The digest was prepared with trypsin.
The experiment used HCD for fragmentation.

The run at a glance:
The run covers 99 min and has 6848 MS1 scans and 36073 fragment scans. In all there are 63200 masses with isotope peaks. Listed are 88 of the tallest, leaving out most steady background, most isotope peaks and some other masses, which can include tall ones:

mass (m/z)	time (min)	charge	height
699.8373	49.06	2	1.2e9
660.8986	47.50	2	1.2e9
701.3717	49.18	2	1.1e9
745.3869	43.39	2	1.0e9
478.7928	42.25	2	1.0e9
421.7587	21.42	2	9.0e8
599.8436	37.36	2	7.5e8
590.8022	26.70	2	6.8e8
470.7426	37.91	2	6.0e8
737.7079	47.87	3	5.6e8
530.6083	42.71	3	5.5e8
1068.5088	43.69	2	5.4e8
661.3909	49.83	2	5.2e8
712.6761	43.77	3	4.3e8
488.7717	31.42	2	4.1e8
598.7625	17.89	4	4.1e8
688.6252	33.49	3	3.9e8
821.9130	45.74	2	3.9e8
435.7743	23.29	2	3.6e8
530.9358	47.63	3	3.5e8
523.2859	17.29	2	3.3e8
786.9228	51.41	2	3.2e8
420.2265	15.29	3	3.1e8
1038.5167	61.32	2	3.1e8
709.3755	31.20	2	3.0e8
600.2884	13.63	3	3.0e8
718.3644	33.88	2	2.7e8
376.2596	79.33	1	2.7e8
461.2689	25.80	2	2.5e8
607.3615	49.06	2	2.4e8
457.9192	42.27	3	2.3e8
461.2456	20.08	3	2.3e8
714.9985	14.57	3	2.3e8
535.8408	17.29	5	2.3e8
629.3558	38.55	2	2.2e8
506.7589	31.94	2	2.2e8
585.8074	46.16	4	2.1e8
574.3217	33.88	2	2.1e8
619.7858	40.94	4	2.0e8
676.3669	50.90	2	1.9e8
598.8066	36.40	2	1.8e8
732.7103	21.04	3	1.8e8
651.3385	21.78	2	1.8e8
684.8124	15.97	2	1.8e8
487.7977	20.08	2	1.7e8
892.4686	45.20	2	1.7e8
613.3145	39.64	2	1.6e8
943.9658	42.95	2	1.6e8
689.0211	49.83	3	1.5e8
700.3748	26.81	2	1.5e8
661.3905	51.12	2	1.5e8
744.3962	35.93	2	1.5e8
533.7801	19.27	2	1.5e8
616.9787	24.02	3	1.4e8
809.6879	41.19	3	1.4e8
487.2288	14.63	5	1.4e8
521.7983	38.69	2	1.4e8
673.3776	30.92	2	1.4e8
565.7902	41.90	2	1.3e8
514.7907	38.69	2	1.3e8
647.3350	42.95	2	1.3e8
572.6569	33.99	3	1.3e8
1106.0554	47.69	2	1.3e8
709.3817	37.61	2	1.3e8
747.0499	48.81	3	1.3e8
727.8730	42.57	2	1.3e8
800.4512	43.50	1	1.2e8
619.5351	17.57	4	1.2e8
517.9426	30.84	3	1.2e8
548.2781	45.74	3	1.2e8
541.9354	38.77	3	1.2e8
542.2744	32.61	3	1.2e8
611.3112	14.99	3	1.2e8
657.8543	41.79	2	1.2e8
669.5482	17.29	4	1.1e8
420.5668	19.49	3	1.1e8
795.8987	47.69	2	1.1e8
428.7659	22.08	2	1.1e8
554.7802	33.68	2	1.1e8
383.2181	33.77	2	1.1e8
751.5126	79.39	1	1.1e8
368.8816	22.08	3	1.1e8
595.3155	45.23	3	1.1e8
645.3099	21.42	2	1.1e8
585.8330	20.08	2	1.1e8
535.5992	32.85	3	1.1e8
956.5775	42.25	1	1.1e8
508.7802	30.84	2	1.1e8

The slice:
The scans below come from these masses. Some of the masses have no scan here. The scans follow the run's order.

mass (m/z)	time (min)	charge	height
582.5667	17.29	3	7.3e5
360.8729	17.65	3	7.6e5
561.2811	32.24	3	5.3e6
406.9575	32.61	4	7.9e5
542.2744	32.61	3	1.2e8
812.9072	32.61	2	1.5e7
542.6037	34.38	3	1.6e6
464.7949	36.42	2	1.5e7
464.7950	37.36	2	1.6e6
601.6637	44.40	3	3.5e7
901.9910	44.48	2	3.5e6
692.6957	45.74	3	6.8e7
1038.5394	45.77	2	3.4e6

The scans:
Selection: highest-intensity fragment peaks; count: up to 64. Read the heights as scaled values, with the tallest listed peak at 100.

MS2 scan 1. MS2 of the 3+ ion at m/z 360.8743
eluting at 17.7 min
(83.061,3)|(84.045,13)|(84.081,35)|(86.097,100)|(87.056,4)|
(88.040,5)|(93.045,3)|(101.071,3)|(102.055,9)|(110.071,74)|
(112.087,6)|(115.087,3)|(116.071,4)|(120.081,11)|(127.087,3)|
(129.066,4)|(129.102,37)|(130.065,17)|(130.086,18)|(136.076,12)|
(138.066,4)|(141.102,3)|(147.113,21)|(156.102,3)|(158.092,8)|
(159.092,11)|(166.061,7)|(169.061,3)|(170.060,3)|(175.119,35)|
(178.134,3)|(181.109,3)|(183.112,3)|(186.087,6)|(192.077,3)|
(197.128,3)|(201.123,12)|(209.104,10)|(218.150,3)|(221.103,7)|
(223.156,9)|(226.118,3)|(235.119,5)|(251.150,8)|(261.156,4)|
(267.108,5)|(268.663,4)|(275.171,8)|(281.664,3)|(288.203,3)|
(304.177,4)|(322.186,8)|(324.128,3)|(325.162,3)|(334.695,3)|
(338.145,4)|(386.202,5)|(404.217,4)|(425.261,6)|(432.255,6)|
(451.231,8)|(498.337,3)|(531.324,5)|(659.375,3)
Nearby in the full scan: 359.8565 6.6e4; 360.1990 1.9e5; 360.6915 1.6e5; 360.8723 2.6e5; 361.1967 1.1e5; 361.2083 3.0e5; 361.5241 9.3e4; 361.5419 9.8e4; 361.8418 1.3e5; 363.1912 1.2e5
Top candidate: LAHEILEGAK
Confidence: 99%
Fragment ions: 84.045 -> imm E-H2O; 84.081 -> imm K-NH3; 86.097 -> imm L/I; 101.071 -> internal-GA-CO; 102.055 -> imm E; 110.071 -> imm H; 129.066 -> internal-GA; 129.102 -> y1-H2O; 130.086 -> y1-NH3; 147.113 -> y1; 181.109 -> internal-AH-CO; 201.123 -> y2-NH3; 209.104 -> internal-AH; 218.150 -> y2; 226.118 -> b4^2; 267.108 -> internal-HE; 275.171 -> y3; 304.177 -> b3-H2O; 322.186 -> b3; 338.145 -> internal-AHE; 386.202 -> y4-H2O; 404.217 -> y4; 451.231 -> b4; 659.375 -> b6-H2O

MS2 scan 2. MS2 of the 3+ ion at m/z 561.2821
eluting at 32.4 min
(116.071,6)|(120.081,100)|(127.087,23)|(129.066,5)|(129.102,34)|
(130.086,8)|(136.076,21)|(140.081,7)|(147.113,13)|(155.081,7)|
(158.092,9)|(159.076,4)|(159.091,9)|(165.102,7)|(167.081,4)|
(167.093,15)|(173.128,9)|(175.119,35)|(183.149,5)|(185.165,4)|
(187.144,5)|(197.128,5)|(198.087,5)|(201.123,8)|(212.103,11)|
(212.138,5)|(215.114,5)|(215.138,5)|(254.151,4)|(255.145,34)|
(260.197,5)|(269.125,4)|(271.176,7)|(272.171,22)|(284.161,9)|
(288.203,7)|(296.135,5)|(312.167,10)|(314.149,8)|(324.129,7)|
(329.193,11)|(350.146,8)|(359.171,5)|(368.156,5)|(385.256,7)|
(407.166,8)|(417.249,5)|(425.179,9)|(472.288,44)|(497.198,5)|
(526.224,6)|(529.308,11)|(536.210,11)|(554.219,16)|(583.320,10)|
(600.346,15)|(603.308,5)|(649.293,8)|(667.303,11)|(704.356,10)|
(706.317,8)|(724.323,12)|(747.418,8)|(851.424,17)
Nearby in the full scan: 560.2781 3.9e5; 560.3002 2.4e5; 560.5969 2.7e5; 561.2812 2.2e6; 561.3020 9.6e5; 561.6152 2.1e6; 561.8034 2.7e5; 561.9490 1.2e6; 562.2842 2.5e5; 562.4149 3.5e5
Top candidate: [+57.0215]-ETHELGPNFQSLPR
Confidence: 30%
Not ruled out: ETH[+57.0215]ELGPNFQSLPR (25%); ETHE[+57.0215]LGPNFQSLPR (10%); E[+57.0215]THELGPNFQSLPR (5%)
The fragments leave the site open.
Fragment ions, assuming the first: 120.081 -> imm F; 127.087 -> internal-GP-CO; 155.081 -> internal-GP; 158.092 -> y1-NH3; 159.076 -> a1; 173.128 -> internal-SL-CO; 175.119 -> y1; 201.123 -> internal-SL; 212.103 -> internal-PN; 255.145 -> y2-NH3; 269.125 -> internal-GPN; 272.171 -> y2; 350.146 -> internal-THE-H2O; 359.171 -> internal-PNF; 368.156 -> internal-THE; 385.256 -> y3; 407.166 -> b3-H2O; 425.179 -> b3; 472.288 -> y4; 526.224 -> a4; 536.210 -> b4-H2O; 554.219 -> b4; 583.320 -> y5-NH3; 600.346 -> y5; 649.293 -> b11^2; 667.303 -> b5; 706.317 -> b6-H2O; 724.323 -> b6; 747.418 -> y6

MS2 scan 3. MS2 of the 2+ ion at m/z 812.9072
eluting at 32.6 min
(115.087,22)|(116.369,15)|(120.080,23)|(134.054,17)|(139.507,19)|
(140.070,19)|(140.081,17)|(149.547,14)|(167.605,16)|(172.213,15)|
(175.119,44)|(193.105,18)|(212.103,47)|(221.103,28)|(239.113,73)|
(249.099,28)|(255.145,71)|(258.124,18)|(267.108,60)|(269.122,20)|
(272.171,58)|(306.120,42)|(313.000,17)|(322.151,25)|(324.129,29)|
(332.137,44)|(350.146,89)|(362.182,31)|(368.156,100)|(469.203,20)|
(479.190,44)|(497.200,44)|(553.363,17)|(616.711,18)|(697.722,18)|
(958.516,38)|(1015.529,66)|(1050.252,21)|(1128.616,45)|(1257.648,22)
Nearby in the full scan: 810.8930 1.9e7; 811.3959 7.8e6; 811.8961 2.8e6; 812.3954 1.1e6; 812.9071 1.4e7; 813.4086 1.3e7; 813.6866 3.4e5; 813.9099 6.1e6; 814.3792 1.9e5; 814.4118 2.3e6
Top candidate: ETHELGPNFQSLPR
Confidence: 90%
Fragment ions: 120.080 -> imm F; 175.119 -> y1; 212.103 -> internal-PN; 221.103 -> internal-TH-H2O; 239.113 -> internal-TH; 249.099 -> internal-HE-H2O; 255.145 -> y2-NH3; 267.108 -> internal-HE; 269.122 -> internal-GPN; 272.171 -> y2; 350.146 -> b3-H2O; 368.156 -> b3; 469.203 -> a4; 479.190 -> b4-H2O; 497.200 -> b4; 958.516 -> y8; 1015.529 -> y9; 1128.616 -> y10; 1257.648 -> y11

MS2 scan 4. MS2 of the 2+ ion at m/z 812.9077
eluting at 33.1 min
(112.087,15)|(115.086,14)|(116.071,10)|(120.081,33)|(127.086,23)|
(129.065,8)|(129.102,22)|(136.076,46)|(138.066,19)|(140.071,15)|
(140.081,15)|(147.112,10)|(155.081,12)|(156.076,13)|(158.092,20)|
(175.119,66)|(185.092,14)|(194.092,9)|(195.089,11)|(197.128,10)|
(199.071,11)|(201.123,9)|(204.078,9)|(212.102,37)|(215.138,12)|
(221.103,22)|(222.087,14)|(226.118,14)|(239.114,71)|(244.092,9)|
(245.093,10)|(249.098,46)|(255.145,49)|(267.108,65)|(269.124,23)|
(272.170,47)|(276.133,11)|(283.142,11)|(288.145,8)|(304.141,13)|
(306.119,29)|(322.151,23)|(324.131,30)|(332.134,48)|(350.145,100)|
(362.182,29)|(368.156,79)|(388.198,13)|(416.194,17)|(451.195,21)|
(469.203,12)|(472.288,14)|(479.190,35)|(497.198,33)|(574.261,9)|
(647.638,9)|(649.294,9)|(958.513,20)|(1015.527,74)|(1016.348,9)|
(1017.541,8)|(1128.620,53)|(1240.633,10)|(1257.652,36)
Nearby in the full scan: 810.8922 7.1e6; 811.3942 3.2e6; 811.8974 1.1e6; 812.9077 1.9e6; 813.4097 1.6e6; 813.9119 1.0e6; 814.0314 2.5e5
The same precursor as scan 3 and at about the same time. The peaks in common include scan 3's b3, b4, y1, y2, y8, y9, y10 and y11.
Top candidate: ETHELGPNFQSLPR
Confidence: 99%
Fragment ions: 112.087 -> imm R-NH3; 120.081 -> imm F; 127.086 -> internal-GP-CO; 155.081 -> internal-GP; 158.092 -> y1-NH3; 175.119 -> y1; 201.123 -> internal-SL; 212.102 -> internal-PN; 221.103 -> internal-TH-H2O; 239.114 -> internal-TH; 249.098 -> internal-HE-H2O; 255.145 -> y2-NH3; 267.108 -> internal-HE; 269.124 -> internal-GPN; 272.170 -> y2; 276.133 -> internal-FQ; 350.145 -> b3-H2O; 368.156 -> b3; 416.194 -> internal-GPNF; 469.203 -> a4; 472.288 -> y4; 479.190 -> b4-H2O; 497.198 -> b4; 574.261 -> internal-PNFQS; 649.294 -> b6-H2O; 958.513 -> y8; 1015.527 -> y9; 1128.620 -> y10; 1240.633 -> y11-NH3; 1257.652 -> y11

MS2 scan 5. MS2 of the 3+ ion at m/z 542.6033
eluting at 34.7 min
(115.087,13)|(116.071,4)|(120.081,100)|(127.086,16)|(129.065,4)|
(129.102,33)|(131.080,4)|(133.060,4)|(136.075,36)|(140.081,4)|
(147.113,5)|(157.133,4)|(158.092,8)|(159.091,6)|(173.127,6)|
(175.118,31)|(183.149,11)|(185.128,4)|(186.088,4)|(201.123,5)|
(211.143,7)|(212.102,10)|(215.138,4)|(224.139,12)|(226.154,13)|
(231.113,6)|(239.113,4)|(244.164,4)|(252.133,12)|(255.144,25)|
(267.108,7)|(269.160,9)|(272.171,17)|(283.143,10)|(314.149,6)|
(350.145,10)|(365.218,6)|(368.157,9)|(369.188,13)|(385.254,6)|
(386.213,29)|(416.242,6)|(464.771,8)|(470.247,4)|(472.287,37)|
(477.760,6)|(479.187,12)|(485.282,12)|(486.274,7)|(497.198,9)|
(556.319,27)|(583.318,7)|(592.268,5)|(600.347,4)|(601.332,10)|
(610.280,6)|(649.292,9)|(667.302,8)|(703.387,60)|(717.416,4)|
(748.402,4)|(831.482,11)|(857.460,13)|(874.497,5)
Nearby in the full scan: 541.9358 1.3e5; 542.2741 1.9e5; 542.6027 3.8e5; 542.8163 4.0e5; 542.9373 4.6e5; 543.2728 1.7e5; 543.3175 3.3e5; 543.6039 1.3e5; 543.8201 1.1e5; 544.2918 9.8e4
Compared with scan 4, the neutral mass is about 0.99 Da heavier. Shared peaks include scan 4's b3, b4, y1, y2 and y4.
Top candidate: ETHELGPNFQ[+0.9840]SLPR
Confidence: 85%
Not ruled out: ETHELGPN[+0.9840]FQSLPR (10%)
The fragments leave the site open.
Fragment ions, assuming the first: 120.081 -> imm F; 158.092 -> y1-NH3; 175.118 -> y1; 255.144 -> y2-NH3; 272.171 -> y2; 350.145 -> b3-H2O; 368.157 -> b3; 385.254 -> y3; 472.287 -> y4; 479.187 -> b4-H2O; 497.198 -> b4; 583.318 -> y5-H2O; 592.268 -> b5-H2O; 601.332 -> y5; 610.280 -> b5; 649.292 -> b6-H2O; 667.302 -> b6; 748.402 -> y6

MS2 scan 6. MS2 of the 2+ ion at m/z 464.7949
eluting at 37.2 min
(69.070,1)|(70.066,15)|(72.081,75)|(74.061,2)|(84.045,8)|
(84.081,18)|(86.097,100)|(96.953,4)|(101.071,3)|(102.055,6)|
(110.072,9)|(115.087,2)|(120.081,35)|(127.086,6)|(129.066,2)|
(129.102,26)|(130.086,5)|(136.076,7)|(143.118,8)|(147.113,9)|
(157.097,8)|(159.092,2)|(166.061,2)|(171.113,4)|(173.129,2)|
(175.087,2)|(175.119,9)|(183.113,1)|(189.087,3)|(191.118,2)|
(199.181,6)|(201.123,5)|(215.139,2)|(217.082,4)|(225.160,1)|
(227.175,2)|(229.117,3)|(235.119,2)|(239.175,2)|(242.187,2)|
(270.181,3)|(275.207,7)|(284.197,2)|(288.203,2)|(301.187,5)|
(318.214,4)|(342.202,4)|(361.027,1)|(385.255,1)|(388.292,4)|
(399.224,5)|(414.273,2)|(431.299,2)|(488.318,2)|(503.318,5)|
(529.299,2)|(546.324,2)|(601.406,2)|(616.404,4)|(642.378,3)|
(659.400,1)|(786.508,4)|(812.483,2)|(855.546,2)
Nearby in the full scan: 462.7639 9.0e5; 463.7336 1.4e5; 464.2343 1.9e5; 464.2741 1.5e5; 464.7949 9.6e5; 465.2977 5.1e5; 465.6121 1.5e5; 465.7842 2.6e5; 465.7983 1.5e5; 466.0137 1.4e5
Top candidate: AAGILDKLK
Confidence: 85%
Fragment ions: 84.081 -> imm K-NH3; 86.097 -> imm L/I; 115.087 -> a2; 129.102 -> y1-H2O; 130.086 -> y1-NH3; 147.113 -> y1; 242.187 -> y2-H2O; 284.197 -> internal-GIL; 342.202 -> internal-ILD; 388.292 -> y3; 399.224 -> internal-GILD; 503.318 -> y4; 616.404 -> y5; 786.508 -> y7

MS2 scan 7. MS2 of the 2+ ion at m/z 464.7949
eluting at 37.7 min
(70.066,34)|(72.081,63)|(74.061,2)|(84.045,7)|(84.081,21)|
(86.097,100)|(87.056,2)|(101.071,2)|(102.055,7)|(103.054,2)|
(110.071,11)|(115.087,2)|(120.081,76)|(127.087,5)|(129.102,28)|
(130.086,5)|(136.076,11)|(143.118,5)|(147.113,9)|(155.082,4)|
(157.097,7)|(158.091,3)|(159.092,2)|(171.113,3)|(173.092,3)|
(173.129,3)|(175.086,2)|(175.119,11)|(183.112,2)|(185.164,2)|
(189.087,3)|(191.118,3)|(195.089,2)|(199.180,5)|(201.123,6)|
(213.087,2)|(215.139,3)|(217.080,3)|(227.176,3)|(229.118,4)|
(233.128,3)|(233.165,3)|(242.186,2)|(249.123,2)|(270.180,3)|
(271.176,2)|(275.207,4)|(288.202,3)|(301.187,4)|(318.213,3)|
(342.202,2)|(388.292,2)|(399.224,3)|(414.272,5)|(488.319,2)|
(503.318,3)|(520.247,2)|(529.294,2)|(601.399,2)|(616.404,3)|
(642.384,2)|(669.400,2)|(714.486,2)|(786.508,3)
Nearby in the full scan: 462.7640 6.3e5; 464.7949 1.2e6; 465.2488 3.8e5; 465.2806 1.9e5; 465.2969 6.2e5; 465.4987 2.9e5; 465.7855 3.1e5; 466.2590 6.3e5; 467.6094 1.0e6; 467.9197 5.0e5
Same precursor as scan 6. Recurring here: scan 6's y1, y3, y4, y5 and y7.
Top candidate: AAGILDKLK
Confidence: 90%
Fragment ions: 84.081 -> imm K-NH3; 86.097 -> imm L/I; 115.087 -> a2; 129.102 -> y1-H2O; 130.086 -> y1-NH3; 147.113 -> y1; 242.186 -> y2-H2O; 342.202 -> internal-ILD; 388.292 -> y3; 399.224 -> internal-GILD; 503.318 -> y4; 616.404 -> y5; 786.508 -> y7

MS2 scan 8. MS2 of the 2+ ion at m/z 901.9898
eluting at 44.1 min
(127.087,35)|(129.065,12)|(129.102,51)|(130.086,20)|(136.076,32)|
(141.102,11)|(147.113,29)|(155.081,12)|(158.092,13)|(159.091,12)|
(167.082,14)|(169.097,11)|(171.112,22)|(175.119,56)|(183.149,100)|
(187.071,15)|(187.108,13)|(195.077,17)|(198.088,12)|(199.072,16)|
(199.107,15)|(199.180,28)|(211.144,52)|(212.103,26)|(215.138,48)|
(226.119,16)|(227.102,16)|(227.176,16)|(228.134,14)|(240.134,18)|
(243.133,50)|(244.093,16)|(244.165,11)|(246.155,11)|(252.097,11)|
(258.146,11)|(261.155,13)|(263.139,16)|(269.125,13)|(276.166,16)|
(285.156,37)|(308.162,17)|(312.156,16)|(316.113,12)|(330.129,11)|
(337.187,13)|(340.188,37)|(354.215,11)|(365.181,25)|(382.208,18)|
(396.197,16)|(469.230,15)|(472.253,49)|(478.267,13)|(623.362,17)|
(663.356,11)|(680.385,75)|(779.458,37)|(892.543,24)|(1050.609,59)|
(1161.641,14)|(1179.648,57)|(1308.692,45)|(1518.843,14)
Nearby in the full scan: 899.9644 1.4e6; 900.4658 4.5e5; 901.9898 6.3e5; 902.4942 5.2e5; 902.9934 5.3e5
Top candidate: IGNPLEEGTLVGPLHTR
Confidence: 99%
Fragment ions: 158.092 -> y1-NH3; 171.112 -> b2; 175.119 -> y1; 269.125 -> internal-GNP; 276.166 -> y2; 285.156 -> b3; 316.113 -> internal-EEG; 340.188 -> internal-PLE; 354.215 -> a4; 365.181 -> b4-NH3; 382.208 -> b4; 396.197 -> y3-NH3; 469.230 -> internal-PLEE; 478.267 -> b5-NH3; 623.362 -> y5; 663.356 -> y6-NH3; 680.385 -> y6; 779.458 -> y7; 892.543 -> y8; 1050.609 -> y10; 1161.641 -> y11-H2O; 1179.648 -> y11; 1308.692 -> y12; 1518.843 -> y14

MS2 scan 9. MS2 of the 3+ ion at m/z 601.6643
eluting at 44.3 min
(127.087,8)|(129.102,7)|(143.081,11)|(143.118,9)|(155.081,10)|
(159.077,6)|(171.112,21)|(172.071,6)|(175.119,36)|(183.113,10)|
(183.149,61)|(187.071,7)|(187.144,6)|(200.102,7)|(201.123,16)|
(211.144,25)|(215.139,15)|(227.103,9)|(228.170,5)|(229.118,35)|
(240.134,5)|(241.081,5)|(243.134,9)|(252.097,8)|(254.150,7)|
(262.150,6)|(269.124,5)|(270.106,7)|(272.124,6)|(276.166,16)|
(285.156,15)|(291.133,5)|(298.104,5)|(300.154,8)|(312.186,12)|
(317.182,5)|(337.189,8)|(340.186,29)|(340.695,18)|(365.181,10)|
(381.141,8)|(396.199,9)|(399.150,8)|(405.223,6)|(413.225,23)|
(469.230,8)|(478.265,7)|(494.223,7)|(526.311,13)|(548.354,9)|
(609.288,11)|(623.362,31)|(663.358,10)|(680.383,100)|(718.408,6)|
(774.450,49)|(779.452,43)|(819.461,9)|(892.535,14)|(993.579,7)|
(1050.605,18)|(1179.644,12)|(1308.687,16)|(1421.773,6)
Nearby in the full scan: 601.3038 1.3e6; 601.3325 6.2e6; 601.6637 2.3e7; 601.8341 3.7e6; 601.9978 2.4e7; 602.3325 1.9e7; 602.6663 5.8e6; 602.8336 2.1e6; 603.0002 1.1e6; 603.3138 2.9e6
Same neutral mass as scan 8, at another charge and at about the same time. Recurring here: scan 8's y2, y5, y6, y7, y8, y10, y11 and y12.
Top candidate: IGNPLEEGTLVGPLHTR
Confidence: 99%
Fragment ions: 127.087 -> internal-GP-CO; 143.118 -> a2; 155.081 -> internal-GP; 159.077 -> internal-GT; 171.112 -> b2; 172.071 -> internal-GN; 175.119 -> y1; 183.149 -> internal-PL-CO; 187.071 -> internal-EG; 187.144 -> internal-TL-CO; 211.144 -> internal-PL; 215.139 -> internal-TL; 243.134 -> internal-LE; 254.150 -> internal-VGP; 269.124 -> internal-GNP; 276.166 -> y2; 285.156 -> b3; 312.186 -> y5^2; 340.186 -> internal-PLE; 340.695 -> y6^2; 365.181 -> b4-NH3; 396.199 -> y3-NH3; 405.223 -> internal-GPLH; 413.225 -> y3; 469.230 -> internal-PLEE; 478.265 -> b5-NH3; 526.311 -> y4; 623.362 -> y5; 663.358 -> y6-NH3; 680.383 -> y6; 779.452 -> y7; 892.535 -> y8; 993.579 -> y9; 1050.605 -> y10; 1179.644 -> y11; 1308.687 -> y12; 1421.773 -> y13

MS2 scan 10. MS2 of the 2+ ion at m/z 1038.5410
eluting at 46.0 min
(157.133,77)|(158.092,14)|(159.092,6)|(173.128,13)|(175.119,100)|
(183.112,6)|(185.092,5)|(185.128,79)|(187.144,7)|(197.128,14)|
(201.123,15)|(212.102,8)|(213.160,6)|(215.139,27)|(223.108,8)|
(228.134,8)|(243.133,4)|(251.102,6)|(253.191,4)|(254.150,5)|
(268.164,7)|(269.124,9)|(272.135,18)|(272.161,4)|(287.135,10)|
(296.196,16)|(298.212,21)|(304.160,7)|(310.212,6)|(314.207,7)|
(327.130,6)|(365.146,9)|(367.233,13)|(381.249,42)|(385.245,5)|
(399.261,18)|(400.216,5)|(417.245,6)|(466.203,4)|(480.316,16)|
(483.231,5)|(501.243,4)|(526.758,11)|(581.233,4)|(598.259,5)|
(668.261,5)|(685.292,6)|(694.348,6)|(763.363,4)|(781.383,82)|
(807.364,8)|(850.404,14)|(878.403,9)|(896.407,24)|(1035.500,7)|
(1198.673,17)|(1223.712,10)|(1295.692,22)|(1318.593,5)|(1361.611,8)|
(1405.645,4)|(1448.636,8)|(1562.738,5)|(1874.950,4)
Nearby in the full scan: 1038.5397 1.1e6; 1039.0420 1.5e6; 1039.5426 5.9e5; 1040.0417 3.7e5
Top candidate: AILTVLSPNDRNSYDLER
Confidence: 90%
Fragment ions: 157.133 -> a2; 158.092 -> y1-NH3; 173.128 -> internal-TV-CO; 175.119 -> y1; 183.112 -> internal-TV-H2O; 185.092 -> internal-SP; 185.128 -> b2; 187.144 -> internal-LT-CO; 197.128 -> internal-LT-H2O; 201.123 -> internal-TV; 212.102 -> internal-PN; 213.160 -> internal-VL; 215.139 -> internal-LT; 223.108 -> internal-SY-CO; 243.133 -> internal-LE; 251.102 -> internal-SY; 272.135 -> internal-DR; 287.135 -> y2-NH3; 296.196 -> internal-LTV-H2O; 298.212 -> b3; 304.160 -> y2; 314.207 -> internal-LTV; 327.130 -> internal-PND; 365.146 -> internal-NSY; 381.249 -> b4-H2O; 399.261 -> b4; 400.216 -> y3-NH3; 417.245 -> y3; 480.316 -> b5-H2O; 483.231 -> internal-PNDR; 878.403 -> y7-H2O; 896.407 -> y7; 1361.611 -> y11-NH3; 1448.636 -> y12-NH3

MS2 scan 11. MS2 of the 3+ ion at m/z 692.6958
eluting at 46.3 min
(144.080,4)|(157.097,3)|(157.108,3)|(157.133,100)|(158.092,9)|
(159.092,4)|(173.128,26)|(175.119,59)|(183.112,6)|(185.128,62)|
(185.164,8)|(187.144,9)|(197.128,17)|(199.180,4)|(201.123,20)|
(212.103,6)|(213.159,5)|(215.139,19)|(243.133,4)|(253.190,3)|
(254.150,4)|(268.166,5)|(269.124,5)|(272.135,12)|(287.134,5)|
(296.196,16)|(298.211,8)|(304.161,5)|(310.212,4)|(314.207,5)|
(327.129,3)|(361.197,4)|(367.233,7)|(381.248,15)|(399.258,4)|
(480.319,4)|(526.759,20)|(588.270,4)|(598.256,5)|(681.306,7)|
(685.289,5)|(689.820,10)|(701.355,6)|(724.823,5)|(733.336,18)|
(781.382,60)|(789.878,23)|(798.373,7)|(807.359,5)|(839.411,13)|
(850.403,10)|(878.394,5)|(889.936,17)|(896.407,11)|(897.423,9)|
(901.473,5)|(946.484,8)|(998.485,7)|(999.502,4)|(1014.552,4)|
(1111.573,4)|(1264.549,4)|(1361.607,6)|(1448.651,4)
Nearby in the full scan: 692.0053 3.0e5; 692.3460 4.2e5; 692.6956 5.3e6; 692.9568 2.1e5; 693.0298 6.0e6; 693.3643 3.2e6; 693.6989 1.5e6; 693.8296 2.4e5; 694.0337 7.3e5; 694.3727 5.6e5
Same neutral mass as scan 10, at another charge and at about the same time. The peaks in common include that scan's b2, b3, b4, y1, y2 and y7.
Top candidate: AILTVLSPNDRNSYDLER
Confidence: 99%
Fragment ions: 157.108 -> y1-H2O; 157.133 -> a2; 158.092 -> y1-NH3; 173.128 -> internal-TV-CO; 175.119 -> y1; 183.112 -> internal-TV-H2O; 185.128 -> b2; 185.164 -> internal-VL-CO; 187.144 -> internal-LT-CO; 197.128 -> internal-LT-H2O; 201.123 -> internal-TV; 212.103 -> internal-PN; 213.159 -> internal-VL; 215.139 -> internal-LT; 243.133 -> internal-LE; 272.135 -> internal-DR; 287.134 -> y2-NH3; 296.196 -> internal-LTV-H2O; 298.211 -> b3; 304.161 -> y2; 314.207 -> internal-LTV; 327.129 -> internal-PND; 381.248 -> b4-H2O; 399.258 -> b4; 480.319 -> b5-H2O; 526.759 -> y8^2; 681.306 -> y11-NH3^2; 689.820 -> y11^2; 724.823 -> y12-NH3^2; 733.336 -> y12^2; 789.878 -> y13^2; 839.411 -> y14^2; 878.394 -> y7-H2O; 889.936 -> y15^2; 896.407 -> y7; 946.484 -> y16^2; 1264.549 -> y10-NH3; 1361.607 -> y11-NH3

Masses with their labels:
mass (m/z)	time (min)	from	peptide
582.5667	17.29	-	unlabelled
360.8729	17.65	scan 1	LAHEILEGAK
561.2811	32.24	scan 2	[+57.0215]-ETHELGPNFQSLPR (only a guess)
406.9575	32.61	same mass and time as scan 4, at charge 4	ETHELGPNFQSLPR
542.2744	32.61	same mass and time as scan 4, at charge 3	ETHELGPNFQSLPR
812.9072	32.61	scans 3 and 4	ETHELGPNFQSLPR
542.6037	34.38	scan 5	ETHELGPNFQ[+0.9840]SLPR (site uncertain)
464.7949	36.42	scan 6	AAGILDKLK
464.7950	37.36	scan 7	AAGILDKLK
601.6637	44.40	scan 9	IGNPLEEGTLVGPLHTR
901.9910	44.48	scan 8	IGNPLEEGTLVGPLHTR
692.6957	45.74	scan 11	AILTVLSPNDRNSYDLER
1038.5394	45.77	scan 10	AILTVLSPNDRNSYDLER